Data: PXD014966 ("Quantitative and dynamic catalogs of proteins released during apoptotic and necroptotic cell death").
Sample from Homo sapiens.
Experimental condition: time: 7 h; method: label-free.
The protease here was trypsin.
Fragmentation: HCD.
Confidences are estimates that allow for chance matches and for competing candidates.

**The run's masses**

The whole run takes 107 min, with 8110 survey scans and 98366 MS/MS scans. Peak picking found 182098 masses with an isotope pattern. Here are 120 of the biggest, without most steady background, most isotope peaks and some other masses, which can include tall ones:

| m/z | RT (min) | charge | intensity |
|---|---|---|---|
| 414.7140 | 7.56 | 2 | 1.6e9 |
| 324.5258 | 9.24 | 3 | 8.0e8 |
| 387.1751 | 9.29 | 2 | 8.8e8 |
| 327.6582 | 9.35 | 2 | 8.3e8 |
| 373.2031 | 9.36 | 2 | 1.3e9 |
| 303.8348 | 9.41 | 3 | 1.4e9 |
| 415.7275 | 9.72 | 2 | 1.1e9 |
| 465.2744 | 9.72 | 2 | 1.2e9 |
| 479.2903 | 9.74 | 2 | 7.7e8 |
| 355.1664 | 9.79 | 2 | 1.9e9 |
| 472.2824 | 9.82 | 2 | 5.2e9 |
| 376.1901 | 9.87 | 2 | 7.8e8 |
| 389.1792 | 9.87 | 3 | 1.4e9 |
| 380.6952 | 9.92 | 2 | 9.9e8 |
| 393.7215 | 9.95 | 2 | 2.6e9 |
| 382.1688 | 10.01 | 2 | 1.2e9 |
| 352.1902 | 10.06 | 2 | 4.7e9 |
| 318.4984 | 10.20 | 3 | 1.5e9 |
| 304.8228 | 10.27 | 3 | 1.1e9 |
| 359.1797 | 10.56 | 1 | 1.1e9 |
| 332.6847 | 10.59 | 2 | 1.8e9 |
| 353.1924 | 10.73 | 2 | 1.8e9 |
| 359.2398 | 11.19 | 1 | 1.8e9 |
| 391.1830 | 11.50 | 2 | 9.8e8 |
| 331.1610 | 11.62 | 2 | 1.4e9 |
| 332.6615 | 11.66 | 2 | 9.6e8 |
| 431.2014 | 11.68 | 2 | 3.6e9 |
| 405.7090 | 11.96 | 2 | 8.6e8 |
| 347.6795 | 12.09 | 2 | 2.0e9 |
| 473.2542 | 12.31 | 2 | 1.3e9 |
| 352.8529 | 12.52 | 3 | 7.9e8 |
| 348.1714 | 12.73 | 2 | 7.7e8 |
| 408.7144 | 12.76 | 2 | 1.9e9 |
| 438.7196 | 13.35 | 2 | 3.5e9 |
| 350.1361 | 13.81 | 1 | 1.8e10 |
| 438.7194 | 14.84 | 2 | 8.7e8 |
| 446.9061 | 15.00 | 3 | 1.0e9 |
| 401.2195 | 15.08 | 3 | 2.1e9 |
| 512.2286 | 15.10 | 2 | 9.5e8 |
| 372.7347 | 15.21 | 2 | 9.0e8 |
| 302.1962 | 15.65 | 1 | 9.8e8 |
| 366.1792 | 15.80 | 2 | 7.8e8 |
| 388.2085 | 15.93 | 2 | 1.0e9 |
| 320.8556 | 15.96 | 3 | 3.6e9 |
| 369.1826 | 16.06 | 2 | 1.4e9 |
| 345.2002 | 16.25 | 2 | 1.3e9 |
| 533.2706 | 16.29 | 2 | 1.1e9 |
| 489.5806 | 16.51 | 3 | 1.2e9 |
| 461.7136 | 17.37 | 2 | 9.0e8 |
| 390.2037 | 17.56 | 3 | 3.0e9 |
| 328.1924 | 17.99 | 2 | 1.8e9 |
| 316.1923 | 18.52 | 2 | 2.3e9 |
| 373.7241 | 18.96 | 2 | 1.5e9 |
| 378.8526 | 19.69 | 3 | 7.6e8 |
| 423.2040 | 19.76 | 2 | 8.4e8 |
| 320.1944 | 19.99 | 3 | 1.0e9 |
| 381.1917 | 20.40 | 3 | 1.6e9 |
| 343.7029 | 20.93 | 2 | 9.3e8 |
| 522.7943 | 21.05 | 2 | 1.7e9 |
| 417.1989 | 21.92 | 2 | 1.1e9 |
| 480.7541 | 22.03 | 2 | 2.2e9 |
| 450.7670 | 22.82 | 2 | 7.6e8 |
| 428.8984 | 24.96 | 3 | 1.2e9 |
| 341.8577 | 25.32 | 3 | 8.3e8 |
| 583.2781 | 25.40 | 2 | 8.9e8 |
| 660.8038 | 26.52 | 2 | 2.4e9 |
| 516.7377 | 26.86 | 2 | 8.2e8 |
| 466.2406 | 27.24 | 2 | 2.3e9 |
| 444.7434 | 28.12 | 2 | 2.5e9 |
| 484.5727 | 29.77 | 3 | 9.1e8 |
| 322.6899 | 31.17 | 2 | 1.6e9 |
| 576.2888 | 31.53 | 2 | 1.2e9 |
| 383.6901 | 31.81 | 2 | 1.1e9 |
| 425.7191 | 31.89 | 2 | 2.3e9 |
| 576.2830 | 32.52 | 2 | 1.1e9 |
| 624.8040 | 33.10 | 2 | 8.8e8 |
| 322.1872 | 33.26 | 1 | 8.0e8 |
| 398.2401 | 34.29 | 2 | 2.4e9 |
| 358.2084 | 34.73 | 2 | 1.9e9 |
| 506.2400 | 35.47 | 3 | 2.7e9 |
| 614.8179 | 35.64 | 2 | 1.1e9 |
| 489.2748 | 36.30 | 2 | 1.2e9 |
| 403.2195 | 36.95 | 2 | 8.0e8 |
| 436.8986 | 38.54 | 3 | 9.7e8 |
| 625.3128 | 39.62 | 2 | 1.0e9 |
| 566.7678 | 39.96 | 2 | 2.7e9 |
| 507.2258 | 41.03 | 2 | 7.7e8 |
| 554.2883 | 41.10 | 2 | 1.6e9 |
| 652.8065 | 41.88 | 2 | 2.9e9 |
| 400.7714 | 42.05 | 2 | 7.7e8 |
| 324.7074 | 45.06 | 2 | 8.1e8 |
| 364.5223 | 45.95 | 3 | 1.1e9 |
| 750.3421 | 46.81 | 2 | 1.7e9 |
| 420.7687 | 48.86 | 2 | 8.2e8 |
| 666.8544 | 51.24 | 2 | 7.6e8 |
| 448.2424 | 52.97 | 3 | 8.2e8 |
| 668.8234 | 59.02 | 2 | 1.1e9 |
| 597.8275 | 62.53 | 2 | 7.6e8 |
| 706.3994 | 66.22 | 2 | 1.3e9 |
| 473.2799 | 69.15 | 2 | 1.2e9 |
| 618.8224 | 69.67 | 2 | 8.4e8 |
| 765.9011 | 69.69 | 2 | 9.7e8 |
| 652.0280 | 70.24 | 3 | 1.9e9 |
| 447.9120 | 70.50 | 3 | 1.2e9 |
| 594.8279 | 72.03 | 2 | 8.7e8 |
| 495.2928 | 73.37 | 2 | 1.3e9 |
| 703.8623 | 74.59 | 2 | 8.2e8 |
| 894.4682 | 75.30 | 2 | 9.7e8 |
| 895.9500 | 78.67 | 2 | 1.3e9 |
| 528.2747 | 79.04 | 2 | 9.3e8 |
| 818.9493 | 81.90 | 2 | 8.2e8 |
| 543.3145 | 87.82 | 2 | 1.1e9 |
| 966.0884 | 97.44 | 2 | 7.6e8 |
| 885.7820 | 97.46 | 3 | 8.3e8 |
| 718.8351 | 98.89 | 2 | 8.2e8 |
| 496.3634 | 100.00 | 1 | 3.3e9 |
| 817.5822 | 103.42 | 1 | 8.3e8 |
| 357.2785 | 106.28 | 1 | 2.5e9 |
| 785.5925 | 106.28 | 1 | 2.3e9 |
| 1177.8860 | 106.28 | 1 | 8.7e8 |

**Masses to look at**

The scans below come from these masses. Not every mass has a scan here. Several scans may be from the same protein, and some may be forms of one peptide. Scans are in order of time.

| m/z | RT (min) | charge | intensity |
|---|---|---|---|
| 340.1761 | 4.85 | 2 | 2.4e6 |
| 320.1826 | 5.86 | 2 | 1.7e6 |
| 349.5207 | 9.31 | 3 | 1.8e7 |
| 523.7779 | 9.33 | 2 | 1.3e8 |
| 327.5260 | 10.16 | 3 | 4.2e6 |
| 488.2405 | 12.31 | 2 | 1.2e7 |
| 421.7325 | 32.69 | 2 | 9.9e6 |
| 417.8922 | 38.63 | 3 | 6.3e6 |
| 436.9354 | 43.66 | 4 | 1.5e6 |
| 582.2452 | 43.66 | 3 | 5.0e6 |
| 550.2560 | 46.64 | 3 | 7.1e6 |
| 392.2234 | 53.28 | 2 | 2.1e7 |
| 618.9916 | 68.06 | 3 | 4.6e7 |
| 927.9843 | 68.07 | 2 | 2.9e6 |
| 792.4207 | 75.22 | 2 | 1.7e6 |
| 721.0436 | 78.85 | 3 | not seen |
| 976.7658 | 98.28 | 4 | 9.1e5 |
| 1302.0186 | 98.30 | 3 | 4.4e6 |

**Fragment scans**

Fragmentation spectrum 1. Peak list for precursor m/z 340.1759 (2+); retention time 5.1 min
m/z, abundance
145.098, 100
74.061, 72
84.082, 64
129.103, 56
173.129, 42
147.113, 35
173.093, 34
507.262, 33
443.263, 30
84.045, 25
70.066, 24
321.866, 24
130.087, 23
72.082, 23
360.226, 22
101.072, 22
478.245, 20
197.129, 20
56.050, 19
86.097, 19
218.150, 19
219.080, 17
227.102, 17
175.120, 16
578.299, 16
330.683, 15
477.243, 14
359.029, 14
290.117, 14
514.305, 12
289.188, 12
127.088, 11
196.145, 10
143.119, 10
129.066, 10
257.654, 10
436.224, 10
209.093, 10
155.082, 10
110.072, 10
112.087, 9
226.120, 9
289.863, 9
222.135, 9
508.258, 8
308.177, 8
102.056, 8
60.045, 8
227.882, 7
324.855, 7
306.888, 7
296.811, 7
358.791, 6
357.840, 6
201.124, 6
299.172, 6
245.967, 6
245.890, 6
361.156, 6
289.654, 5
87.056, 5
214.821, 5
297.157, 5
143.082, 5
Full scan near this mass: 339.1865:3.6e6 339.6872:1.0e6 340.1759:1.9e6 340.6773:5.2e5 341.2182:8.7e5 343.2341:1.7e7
Fragment matches:
147.113  y1 +K
218.150  y2 +A
289.188  y3 +A
360.226  y4 +A
507.262  y5 +M(ox)
578.299  y6 +A
289.654  y6²⁺
173.093  b2 +TA
129.103  y1-H2O
130.087  y1-NH3
201.124  y2-NH3
443.263  y5-CH4SO
514.305  y6-CH4SO
257.654  y6-CH4SO²⁺
155.082  b2-H2O
74.061  a1
145.098  a2
308.177  precursor-CH4SO²⁺
290.117  int AM(ox)A
361.156  int AM(ox)AA
84.082  imm(K-NH3)
ID: TAM(ox)AAAK
Chance of being right: 99%

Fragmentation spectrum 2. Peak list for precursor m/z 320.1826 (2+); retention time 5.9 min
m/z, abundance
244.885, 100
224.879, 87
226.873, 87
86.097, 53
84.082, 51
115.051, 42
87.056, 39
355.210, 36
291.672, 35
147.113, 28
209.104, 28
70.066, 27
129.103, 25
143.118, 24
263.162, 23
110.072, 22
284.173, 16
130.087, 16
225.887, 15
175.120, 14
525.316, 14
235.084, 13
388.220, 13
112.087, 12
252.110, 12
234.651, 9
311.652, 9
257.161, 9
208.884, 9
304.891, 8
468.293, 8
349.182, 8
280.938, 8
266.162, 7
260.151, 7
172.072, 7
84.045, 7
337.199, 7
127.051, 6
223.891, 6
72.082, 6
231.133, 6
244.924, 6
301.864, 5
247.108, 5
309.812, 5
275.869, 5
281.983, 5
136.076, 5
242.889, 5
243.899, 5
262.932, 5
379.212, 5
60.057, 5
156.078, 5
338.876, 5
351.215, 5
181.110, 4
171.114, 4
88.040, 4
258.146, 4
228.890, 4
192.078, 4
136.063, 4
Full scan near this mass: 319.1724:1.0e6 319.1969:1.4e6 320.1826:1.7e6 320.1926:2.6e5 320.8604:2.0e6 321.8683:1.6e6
Fragment matches:
147.113  y1 +K
284.173  y2 +H
355.210  y3 +A
468.293  y4 +I
234.651  y4²⁺
525.316  y5 +G
263.162  y5²⁺
291.672  y6²⁺ +G
115.051  b2 +GG
172.072  b3 +G
129.103  y1-H2O
130.087  y1-NH3
266.162  y2-H2O
337.199  y3-H2O
87.056  a2
379.212  int GIAH
84.082  imm(K-NH3)
86.097  imm(L/I)
110.072  imm(H)
ID: GGGIAHK
Chance of being right: 99%

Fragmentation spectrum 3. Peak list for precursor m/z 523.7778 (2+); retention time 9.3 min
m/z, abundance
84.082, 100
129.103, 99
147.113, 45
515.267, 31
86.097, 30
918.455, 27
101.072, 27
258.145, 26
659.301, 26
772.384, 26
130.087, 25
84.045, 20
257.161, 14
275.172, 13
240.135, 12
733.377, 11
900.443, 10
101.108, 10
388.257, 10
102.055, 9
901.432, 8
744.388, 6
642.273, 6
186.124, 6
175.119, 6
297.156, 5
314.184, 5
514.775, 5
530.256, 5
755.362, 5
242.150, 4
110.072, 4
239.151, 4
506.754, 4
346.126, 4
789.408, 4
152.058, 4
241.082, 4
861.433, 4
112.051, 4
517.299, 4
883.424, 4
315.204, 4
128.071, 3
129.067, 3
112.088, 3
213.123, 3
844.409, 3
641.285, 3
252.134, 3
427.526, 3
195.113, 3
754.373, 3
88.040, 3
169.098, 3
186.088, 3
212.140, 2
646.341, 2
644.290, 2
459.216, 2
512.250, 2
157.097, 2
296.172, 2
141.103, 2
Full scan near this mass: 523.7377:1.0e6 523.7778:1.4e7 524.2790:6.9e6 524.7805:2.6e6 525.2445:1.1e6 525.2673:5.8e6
Fragment matches:
147.113  y1 +K
275.172  y2 +Q
388.257  y3 +I
517.299  y4 +E
646.341  y5 +E
733.377  y6 +S
861.433  y7 +Q
918.455  y8 +G
186.124  b2 +KG
314.184  b3 +Q
530.256  b5 +SE
659.301  b6 +E
772.384  b7 +I
900.443  b8 +Q
129.103  y1-H2O
130.087  y1-NH3
257.161  y2-H2O
258.145  y2-NH3
844.409  y7-NH3
901.432  y8-NH3
169.098  b2-NH3
296.172  b3-H2O
297.156  b3-NH3
512.250  b5-H2O
641.285  b6-H2O
642.273  b6-NH3
754.373  b7-H2O
755.362  b7-NH3
883.424  b8-NH3
101.108  a1
744.388  a7
514.775  precursor-H2O²⁺
515.267  precursor-NH3²⁺
186.088  int GQ
242.150  int IQ
346.126  int SEE
84.045  imm(E-H2O)
84.082  imm(K-NH3)
86.097  imm(L/I)
101.072  imm(Q)
102.055  imm(E)
ID: KGQSEEIQK
Chance of being right: 99%

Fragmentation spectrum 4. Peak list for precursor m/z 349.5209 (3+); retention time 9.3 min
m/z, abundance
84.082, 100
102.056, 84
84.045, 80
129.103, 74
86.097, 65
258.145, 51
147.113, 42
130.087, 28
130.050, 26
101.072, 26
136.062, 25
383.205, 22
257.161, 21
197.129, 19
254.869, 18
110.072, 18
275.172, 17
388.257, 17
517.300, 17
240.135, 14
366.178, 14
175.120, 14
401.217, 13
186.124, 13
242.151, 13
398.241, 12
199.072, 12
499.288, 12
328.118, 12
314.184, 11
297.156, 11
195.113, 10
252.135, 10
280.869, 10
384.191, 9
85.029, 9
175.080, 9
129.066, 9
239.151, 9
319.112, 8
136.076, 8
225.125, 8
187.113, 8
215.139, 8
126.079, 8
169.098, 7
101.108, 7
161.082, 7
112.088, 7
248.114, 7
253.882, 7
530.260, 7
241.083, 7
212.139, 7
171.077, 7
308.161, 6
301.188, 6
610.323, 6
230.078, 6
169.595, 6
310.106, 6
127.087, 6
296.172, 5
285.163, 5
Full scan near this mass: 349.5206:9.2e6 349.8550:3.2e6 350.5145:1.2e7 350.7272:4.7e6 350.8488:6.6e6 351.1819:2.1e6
The same neutral mass as scan 3, at another charge and at about the same time. Shared peaks include that scan's b2, b3, b5, y1, y2, y3 and y4.
Fragment matches:
147.113  y1 +K
275.172  y2 +Q
388.257  y3 +I
517.300  y4 +E
186.124  b2 +KG
314.184  b3 +Q
401.217  b4 +S
530.260  b5 +E
129.103  y1-H2O
130.087  y1-NH3
257.161  y2-H2O
258.145  y2-NH3
499.288  y4-H2O
169.098  b2-NH3
296.172  b3-H2O
297.156  b3-NH3
383.205  b4-H2O
384.191  b4-NH3
101.108  a1
84.045  imm(E-H2O)
84.082  imm(K-NH3)
86.097  imm(L/I)
101.072  imm(Q)
102.056  imm(E)
ID: KGQSEEIQK
Chance of being right: 99%

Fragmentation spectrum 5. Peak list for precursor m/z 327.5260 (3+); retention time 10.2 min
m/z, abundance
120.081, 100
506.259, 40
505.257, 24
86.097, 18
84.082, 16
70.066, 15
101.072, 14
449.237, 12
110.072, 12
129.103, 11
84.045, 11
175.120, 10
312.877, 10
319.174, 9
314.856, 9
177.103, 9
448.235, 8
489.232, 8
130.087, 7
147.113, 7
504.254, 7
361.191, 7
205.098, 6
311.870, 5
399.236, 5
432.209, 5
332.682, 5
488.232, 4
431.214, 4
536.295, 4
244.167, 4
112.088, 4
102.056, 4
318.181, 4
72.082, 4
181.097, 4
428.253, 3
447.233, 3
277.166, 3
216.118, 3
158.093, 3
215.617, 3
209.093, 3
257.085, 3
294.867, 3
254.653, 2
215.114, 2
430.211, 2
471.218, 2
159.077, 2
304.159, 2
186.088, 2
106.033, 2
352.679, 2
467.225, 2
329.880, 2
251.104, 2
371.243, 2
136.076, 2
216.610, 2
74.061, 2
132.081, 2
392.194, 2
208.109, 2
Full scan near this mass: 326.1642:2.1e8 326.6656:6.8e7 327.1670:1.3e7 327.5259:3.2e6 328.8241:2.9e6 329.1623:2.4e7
Fragment matches:
147.113  y1 +K
74.061  y1²⁺
399.236  b3 +RLE
536.295  b4 +H
332.682  b5²⁺ +Q
361.191  b6²⁺ +G
129.103  y1-H2O
130.087  y1-NH3
428.253  y4-NH3
352.679  b6-NH3²⁺
371.243  a3
84.045  imm(E-H2O)
84.082  imm(K-NH3)
86.097  imm(L/I)
101.072  imm(Q)
102.056  imm(E)
110.072  imm(H)
112.088  imm(R-NH3)
ID: RLEHQGIK
Chance of being right: 98%

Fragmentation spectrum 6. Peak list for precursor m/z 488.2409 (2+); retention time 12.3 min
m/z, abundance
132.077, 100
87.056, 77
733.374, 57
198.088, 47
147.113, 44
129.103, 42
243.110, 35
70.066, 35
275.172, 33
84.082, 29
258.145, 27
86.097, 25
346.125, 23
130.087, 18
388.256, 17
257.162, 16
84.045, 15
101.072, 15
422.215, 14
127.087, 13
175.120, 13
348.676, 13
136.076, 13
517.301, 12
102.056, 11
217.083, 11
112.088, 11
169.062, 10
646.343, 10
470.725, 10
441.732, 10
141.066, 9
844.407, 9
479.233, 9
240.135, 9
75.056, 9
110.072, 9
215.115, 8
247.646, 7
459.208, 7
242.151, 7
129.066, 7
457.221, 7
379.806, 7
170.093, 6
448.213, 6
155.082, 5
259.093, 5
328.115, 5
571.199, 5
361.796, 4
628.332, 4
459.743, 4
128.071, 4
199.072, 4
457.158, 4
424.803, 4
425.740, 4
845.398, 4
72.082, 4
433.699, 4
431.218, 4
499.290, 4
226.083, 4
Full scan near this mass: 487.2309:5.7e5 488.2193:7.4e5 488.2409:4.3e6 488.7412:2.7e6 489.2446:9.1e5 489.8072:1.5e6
Relative to scan 4, this peptide measures about 71.07 Da lighter. Shared peaks include that scan's y1, y2, y3 and y4. Moved by the same mass: scan 4's b3 to 243.110 (b2 here).
Fragment matches:
147.113  y1 +K
275.172  y2 +Q
388.256  y3 +I
517.301  y4 +E
646.343  y5 +E
733.374  y6 +S
431.218  y7²⁺ +Q
243.110  b2 +(cam)-GQ
129.103  y1-H2O
130.087  y1-NH3
257.162  y2-H2O
258.145  y2-NH3
499.290  y4-H2O
628.332  y5-H2O
844.407  y7-NH3
422.215  y7-H2O²⁺
226.083  b2-NH3
571.199  b5-NH3
87.056  a1
215.115  a2
479.233  precursor-H2O²⁺
199.072  int SE-H2O
217.083  int SE
242.151  int IQ
259.093  int EE
328.115  int SEE-H2O
346.125  int SEE
459.208  int SEEI
84.045  imm(E-H2O)
84.082  imm(K-NH3)
86.097  imm(L/I)
101.072  imm(Q)
102.056  imm(E)
ID: (cam)-GQSEEIQK
Chance of being right: 85%

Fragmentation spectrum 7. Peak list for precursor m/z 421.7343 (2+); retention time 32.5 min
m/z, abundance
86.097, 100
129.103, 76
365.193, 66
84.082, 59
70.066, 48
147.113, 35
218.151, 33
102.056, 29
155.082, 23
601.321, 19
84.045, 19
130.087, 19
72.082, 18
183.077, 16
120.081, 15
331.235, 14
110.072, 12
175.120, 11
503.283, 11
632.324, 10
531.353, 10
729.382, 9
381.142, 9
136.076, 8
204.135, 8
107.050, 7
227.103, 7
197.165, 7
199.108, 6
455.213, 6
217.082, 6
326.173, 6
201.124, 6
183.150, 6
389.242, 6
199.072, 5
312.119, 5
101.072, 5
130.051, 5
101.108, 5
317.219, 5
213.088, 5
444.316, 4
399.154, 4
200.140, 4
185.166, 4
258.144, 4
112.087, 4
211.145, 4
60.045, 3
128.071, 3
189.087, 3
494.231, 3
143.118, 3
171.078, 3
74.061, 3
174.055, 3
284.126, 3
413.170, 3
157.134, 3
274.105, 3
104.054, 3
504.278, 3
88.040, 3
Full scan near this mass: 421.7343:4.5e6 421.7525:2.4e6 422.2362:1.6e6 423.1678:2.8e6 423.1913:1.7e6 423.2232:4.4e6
Fragment matches:
147.113  y1 +K
204.135  y2 +G
317.219  y3 +L
503.283  y5 +GE
632.324  y6 +E
729.382  y7 +P
365.193  y7²⁺
211.145  b2 +LP
129.103  y1-H2O
130.087  y1-NH3
183.150  a2
284.126  int PEG
413.170  int PEGE
70.066  imm(P)
84.045  imm(E-H2O)
84.082  imm(K-NH3)
86.097  imm(L/I)
101.108  imm(K)
102.056  imm(E)
ID: LPEGELGK
Chance of being right: 85%

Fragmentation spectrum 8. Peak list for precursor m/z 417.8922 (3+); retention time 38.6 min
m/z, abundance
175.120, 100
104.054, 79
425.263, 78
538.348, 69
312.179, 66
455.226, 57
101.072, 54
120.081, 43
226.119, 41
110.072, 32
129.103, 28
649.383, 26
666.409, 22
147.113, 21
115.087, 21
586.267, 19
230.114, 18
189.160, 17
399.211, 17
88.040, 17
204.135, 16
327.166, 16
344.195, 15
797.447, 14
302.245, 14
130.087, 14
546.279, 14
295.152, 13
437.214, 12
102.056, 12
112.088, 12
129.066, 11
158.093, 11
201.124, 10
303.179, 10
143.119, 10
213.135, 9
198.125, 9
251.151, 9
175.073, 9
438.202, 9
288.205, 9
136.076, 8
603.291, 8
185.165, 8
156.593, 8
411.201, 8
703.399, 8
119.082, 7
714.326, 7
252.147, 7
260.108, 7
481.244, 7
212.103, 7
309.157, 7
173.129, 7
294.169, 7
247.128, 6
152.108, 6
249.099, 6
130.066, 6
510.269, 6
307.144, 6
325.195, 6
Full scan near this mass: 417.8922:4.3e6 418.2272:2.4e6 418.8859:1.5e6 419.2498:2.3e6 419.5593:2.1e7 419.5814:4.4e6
Fragment matches:
175.120  y1 +R
312.179  y2 +H
156.593  y2²⁺
425.263  y3 +I
213.135  y3²⁺
538.348  y4 +L
666.409  y5 +Q
797.447  y6 +M
226.119  b2 +PQ
327.166  b3 +T
455.226  b4 +Q
586.267  b5 +M
714.326  b6 +Q
158.093  y1-NH3
294.169  y2-H2O
295.152  y2-NH3
649.383  y5-NH3
325.195  y5-NH3²⁺
309.157  b3-H2O
437.214  b4-H2O
438.202  b4-NH3
198.125  a2
212.103  int QT-H2O
230.114  int QT
251.151  int IH
260.108  int QM
101.072  imm(Q)
104.054  imm(M)
110.072  imm(H)
112.088  imm(R-NH3)
ID: PQTQMQLIHR
Chance of being right: 90%

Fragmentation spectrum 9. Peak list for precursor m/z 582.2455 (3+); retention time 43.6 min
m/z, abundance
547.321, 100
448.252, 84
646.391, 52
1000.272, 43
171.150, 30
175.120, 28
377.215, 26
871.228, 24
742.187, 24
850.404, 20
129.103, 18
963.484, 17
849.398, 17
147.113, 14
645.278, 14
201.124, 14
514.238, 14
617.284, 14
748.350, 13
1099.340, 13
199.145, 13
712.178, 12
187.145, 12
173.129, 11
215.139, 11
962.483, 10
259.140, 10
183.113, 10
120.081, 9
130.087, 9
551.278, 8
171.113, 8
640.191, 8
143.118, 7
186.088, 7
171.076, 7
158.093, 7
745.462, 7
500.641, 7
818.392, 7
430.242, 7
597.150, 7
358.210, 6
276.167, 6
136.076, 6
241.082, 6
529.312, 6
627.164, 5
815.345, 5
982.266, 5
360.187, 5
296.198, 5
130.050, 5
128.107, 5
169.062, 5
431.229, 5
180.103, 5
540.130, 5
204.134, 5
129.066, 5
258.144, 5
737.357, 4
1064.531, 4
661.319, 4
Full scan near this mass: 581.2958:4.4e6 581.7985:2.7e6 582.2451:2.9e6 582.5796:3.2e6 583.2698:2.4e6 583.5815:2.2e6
Fragment matches:
175.120  y1 +R
276.167  y2 +T
377.215  y3 +T
448.252  y4 +A
547.321  y5 +V
646.391  y6 +V
745.462  y7 +V
540.130  b5
627.164  b6 +S
742.187  b7 +D
871.228  b8 +E
1000.272  b9 +E
1099.340  b10 +V
158.093  y1-NH3
259.140  y2-NH3
360.187  y3-NH3
430.242  y4-H2O
431.229  y4-NH3
529.312  y5-H2O
551.278  y10-NH3²⁺
982.266  b9-H2O
143.118  int VA-CO
171.113  int VA
171.150  int VV-CO
186.088  int QG
199.145  int VV
ID: VQGSDSDEEVVVATTR plus an iron(III) ion in place of three protons (+52.911 Da), site not determined
Chance of being right: 90%

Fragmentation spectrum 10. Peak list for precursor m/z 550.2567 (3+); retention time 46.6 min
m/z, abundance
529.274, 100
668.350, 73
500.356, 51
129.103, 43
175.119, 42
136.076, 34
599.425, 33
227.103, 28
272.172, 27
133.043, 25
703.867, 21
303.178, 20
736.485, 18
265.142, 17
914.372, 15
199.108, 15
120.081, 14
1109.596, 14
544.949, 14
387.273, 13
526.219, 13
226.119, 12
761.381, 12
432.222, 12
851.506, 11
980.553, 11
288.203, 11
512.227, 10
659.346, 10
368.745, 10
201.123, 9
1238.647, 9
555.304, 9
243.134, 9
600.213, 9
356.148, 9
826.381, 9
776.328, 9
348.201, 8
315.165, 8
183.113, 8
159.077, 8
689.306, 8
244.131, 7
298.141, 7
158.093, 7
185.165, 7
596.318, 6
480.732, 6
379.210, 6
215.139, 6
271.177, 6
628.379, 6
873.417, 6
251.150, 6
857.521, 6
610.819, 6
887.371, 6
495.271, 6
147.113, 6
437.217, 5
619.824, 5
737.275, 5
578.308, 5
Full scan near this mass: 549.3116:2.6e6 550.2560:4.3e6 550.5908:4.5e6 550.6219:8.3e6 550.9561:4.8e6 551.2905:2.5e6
Fragment matches:
175.119  y1 +R
303.178  y3 +GA
432.222  y4 +E
529.274  y5 +P
265.142  y5²⁺
689.306  y6 +C(cam)
776.328  y7 +S
348.201  b3 +PLH
495.271  b4 +F
596.318  b5 +T
873.417  b7 +YN
437.217  b7²⁺
480.732  b8²⁺ +S
158.093  y1-NH3
578.308  b5-H2O
120.081  imm(F)
133.043  imm(C(cam))
136.076  imm(Y)
ID: PLHFTYNSC(cam)PEGAR
Chance of being right: 99%

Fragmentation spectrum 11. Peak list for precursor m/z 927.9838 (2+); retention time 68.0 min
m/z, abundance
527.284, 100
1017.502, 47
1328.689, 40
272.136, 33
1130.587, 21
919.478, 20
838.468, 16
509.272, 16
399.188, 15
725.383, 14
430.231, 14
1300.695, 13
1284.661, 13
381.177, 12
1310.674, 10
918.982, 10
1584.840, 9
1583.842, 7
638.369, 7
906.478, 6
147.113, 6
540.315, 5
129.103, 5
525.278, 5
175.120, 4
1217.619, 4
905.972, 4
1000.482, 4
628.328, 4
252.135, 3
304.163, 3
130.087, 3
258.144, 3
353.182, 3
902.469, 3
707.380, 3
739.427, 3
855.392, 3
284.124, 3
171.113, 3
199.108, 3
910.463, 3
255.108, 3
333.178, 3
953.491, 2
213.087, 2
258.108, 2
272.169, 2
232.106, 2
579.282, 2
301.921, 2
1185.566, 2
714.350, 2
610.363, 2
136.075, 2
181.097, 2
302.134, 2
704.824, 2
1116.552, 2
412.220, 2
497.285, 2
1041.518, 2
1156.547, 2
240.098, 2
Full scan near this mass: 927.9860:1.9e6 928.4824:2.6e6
Fragment matches:
147.113  y1 +K
333.178  y3 +GE
430.231  y4 +P
527.284  y5 +P
628.328  y6 +T
725.383  y7 +P
838.468  y8 +L
953.491  y9 +D
1116.552  y10 +Y
1217.619  y11 +T
1583.842  y15
272.136  b2 +RD
525.278  b5 +PGV
638.369  b6 +I
902.469  b8 +TY
1017.502  b9 +D
1130.587  b10 +L
1328.689  b12 +PT
129.103  y1-H2O
130.087  y1-NH3
258.144  y2-H2O
412.220  y4-H2O
509.272  y5-H2O
707.380  y7-H2O
255.108  b2-NH3
1000.482  b9-NH3
1310.674  b12-H2O
497.285  a5
1300.695  a12
918.982  precursor-H2O²⁺
919.478  precursor-NH3²⁺
171.113  int PT-CO
181.097  int PT-H2O
199.108  int PT
213.087  int DP
252.135  int PPG
284.124  int PGE
353.182  int TPPG
381.177  int PPGE
579.282  int PTPPGE
136.075  imm(Y)
1584.840  y15+i
ID: RDPGVITYDLPTPPGEK
Chance of being right: 99%

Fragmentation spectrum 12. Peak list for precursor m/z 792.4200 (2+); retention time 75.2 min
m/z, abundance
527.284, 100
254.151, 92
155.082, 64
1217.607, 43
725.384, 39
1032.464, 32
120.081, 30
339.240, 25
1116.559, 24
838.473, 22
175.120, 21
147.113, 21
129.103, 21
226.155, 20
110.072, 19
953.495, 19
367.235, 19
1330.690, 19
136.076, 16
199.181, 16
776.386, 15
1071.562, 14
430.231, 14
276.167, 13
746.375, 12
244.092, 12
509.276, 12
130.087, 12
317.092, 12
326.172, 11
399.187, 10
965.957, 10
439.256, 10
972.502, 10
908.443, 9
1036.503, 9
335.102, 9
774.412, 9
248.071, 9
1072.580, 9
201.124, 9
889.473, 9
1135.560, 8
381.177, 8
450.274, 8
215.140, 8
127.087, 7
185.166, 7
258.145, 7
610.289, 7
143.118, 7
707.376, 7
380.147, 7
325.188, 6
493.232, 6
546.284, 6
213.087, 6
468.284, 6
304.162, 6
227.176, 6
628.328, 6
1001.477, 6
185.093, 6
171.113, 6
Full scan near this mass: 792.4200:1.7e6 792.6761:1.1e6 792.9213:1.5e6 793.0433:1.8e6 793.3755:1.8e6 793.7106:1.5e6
Compared with scan 11, the neutral mass is about 271.13 Da lighter. Shared peaks include scan 11's y4, y5, y6, y7, y8, y9, y10 and y11. Shifted by that mass: that scan's b5 to 254.151 (b3 here), b6 to 367.235 (b4 here), b9 to 746.375 (b7 here).
Fragment matches:
147.113  y1 +K
430.231  y4 +PGE
527.284  y5 +P
628.328  y6 +T
725.384  y7 +P
838.473  y8 +L
953.495  y9 +D
1116.559  y10 +Y
1217.607  y11 +T
1330.690  y12 +I
155.082  b2 +PG
254.151  b3 +V
367.235  b4 +I
468.284  b5 +T
746.375  b7 +YD
129.103  y1-H2O
130.087  y1-NH3
258.145  y2-H2O
509.276  y5-H2O
707.376  y7-H2O
450.274  b5-H2O
127.087  a2
226.155  a3
339.240  a4
215.140  int IT
326.172  int DLP
380.147  int TYD
381.177  int PPGE
493.232  int ITYD
136.076  imm(Y)
ID: PGVITYDLPTPPGEK
Chance of being right: 99%

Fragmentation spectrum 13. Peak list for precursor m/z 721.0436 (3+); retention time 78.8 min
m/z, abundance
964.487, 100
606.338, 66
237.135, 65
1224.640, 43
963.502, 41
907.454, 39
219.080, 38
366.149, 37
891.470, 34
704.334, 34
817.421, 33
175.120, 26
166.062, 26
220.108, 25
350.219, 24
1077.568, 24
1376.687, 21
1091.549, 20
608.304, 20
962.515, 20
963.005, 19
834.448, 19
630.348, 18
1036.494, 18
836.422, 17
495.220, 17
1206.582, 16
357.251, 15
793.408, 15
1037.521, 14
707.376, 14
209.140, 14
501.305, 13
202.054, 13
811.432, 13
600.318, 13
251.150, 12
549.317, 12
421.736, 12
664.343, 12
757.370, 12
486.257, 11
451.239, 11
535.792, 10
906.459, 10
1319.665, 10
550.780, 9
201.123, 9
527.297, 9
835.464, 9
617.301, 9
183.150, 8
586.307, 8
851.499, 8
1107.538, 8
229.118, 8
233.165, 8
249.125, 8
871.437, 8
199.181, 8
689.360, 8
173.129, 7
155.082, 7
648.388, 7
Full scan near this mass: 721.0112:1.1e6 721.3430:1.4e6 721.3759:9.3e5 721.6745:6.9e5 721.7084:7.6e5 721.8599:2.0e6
Fragment matches:
175.120  y1 +R
549.317  y5
606.338  y6 +G
834.448  y8 +ID
891.470  y9 +G
962.515  y10 +A
1091.549  y11 +E
1206.582  y12 +D
1319.665  y13 +L
1376.687  y14 +G
757.370  y15²⁺ +H
906.459  y18²⁺ +LNA
963.005  y19²⁺ +L
237.135  b2 +VH
350.219  b3 +L
648.388  b6 +LNA
421.736  b8²⁺ +HG
535.792  b10²⁺ +LD
600.318  b11²⁺ +E
664.343  b13²⁺ +AG
704.334  y7-NH3
817.421  y8-NH3
209.140  a2
201.123  int LD-CO
229.118  int LD
251.150  int HL
963.502  y19²⁺+i
ID: VHLLNAHGLDEAGIDGGGIFR
Chance of being right: 99%
Probable co-eluting peptide: AM(ox)FIFLSNAGAER (2+), giving b2 219.080, b3 366.149, y6 617.301, y9 964.487, y10 1077.568, y11 1224.640

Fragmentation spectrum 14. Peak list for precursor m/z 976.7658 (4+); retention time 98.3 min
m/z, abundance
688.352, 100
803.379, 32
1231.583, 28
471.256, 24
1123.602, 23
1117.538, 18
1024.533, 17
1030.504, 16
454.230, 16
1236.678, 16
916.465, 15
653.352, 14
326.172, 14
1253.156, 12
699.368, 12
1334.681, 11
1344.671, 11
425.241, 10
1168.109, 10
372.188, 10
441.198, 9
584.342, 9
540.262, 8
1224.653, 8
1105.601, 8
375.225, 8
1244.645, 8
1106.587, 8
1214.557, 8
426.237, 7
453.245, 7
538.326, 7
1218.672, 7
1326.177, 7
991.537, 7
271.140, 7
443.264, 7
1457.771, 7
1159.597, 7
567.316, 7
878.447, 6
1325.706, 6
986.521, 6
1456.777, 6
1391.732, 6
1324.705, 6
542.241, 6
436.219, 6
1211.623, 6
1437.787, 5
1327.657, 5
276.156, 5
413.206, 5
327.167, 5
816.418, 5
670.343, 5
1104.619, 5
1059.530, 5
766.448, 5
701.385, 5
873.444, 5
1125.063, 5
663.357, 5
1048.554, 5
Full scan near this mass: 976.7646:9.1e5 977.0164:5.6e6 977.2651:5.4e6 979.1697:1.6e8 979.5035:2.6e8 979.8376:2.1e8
Fragment matches:
276.156  y2 +EK
375.225  y3 +V
688.352  y6 +PSE
803.379  y7 +D
916.465  y8 +L
1030.504  y9 +N
1117.538  y10 +S
1231.583  y11 +N
1344.671  y12 +L
1168.109  y21²⁺
1224.653  y22²⁺ +I
1253.156  y23²⁺ +G
1334.681  y24²⁺ +Y
372.188  b4
471.256  b5 +V
584.342  b6 +I
699.368  b7 +D
1024.533  b10 +PLD
1123.602  b11 +V
1236.678  b12 +I
1456.777  b14 +YG
1437.787  b27²⁺
670.343  y6-H2O
1214.557  y11-NH3
1059.530  y19-NH3²⁺
1159.597  y21-NH3²⁺
1244.645  y23-NH3²⁺
1326.177  y24-NH3²⁺
453.245  b5-H2O
454.230  b5-NH3
567.316  b6-NH3
1105.601  b11-H2O
1218.672  b12-H2O
443.264  a5
271.140  int GNV
326.172  int IDP
413.206  int LDPS
425.241  int VIDP
441.198  int DPLD
538.326  int PLDVI
701.385  int PLDVIY
1457.771  b14+i
ID: SLGNVIDPLDVIYGISLQGLHNQLLNSNLDPSEVEK
Chance of being right: 99%

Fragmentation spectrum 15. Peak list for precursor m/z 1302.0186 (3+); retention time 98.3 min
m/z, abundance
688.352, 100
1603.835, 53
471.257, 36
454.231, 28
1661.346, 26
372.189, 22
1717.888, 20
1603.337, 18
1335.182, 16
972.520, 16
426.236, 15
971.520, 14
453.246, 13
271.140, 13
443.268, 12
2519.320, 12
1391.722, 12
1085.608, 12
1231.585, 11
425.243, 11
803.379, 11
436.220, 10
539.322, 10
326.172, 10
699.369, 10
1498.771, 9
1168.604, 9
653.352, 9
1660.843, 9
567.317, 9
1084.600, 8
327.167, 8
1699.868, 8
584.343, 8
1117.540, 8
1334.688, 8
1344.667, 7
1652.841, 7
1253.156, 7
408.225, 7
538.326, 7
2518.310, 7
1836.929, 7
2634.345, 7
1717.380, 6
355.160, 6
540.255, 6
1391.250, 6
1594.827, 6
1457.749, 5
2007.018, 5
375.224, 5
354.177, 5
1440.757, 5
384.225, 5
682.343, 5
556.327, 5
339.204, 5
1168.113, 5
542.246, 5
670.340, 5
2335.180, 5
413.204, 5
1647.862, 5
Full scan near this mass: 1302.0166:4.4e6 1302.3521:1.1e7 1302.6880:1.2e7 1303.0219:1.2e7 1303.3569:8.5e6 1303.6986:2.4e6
The same neutral mass as scan 14, at another charge and at about the same time. Recurring here: scan 14's y6, y7, y10, y11, y12, y21²⁺, y23²⁺ and y24²⁺.
Fragment matches:
375.224  y3 +VEK
688.352  y6 +PSE
803.379  y7 +D
1117.540  y10 +SNL
1231.585  y11 +N
1344.667  y12 +L
1457.749  y13 +L
1699.868  y15 +NQ
1836.929  y16 +H
2007.018  y18 +GL
2335.180  y21 +SLQ
1168.113  y21²⁺
1253.156  y23²⁺ +GI
1334.688  y24²⁺ +Y
1440.757  y26²⁺ +VI
1603.337  y29²⁺ +PLD
1660.843  y30²⁺ +D
1717.380  y31²⁺ +I
372.189  b4
471.257  b5 +V
584.343  b6 +I
699.369  b7 +D
670.340  y6-H2O
1594.827  y29-NH3²⁺
354.177  b4-H2O
355.160  b4-NH3
453.246  b5-H2O
454.231  b5-NH3
567.317  b6-NH3
682.343  b7-NH3
271.140  int GNV
326.172  int IDP
384.225  int LGNV
413.204  int LDPS
425.243  int VIDP
538.326  int PLDVI
542.246  int PSEVE
1335.182  y24²⁺+i
1603.835  y29²⁺+i
1661.346  y30²⁺+i
1717.888  y31²⁺+i
ID: SLGNVIDPLDVIYGISLQGLHNQLLNSNLDPSEVEK
Chance of being right: 99%

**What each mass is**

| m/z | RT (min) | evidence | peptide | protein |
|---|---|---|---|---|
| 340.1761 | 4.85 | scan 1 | TAM(ox)AAAK | RPL24 |
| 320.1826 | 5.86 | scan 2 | GGGIAHK | BCKDK |
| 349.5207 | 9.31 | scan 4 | KGQSEEIQK | RPL24 |
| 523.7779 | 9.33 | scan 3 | KGQSEEIQK | RPL24 |
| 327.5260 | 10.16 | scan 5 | RLEHQGIK | VPS26B |
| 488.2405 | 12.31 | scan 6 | (cam)-GQSEEIQK | RPL24 |
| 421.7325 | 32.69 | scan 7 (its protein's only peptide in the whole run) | LPEGELGK | EIF5A2 (rests on one peptide) |
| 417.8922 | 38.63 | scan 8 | PQTQMQLIHR | - |
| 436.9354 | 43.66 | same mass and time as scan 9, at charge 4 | VQGSDSDEEVVVATTR and an iron(III) ion in place of three protons (+52.911 Da), position not fixed by the fragments | VARS1 |
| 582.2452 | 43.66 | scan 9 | VQGSDSDEEVVVATTR, carrying an iron(III) ion in place of three protons (+52.911 Da) at an undetermined site | VARS1 |
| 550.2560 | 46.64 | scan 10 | PLHFTYNSC(cam)PEGAR | UBE3C |
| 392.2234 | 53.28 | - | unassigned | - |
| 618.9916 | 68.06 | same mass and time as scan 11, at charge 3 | RDPGVITYDLPTPPGEK | VARS1 |
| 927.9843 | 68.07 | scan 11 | RDPGVITYDLPTPPGEK | VARS1 |
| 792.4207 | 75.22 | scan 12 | PGVITYDLPTPPGEK | VARS1 |
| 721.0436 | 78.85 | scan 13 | VHLLNAHGLDEAGIDGGGIFR | UBE3C |
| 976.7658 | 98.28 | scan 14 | SLGNVIDPLDVIYGISLQGLHNQLLNSNLDPSEVEK | VARS1 |
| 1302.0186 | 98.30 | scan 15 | SLGNVIDPLDVIYGISLQGLHNQLLNSNLDPSEVEK | VARS1 |

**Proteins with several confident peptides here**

- Scans 1, 3, 4 and 6: 3 peptides of Large ribosomal subunit protein eL24 (RPL24, P83731). These scans cover residues 61-69 and 125-131 of its 157 residues.
- Scans 9, 11, 12, 14 and 15: 4 peptides of Valine--tRNA ligase (VARS1, P26640). These scans cover residues 273-289, 522-537 and 866-901 of its 1264 residues.
- Scans 10 and 13: 2 peptides of Ubiquitin-protein ligase E3C (UBE3C, Q15386). These scans cover residues 244-257 and 754-774 of its 1083 residues.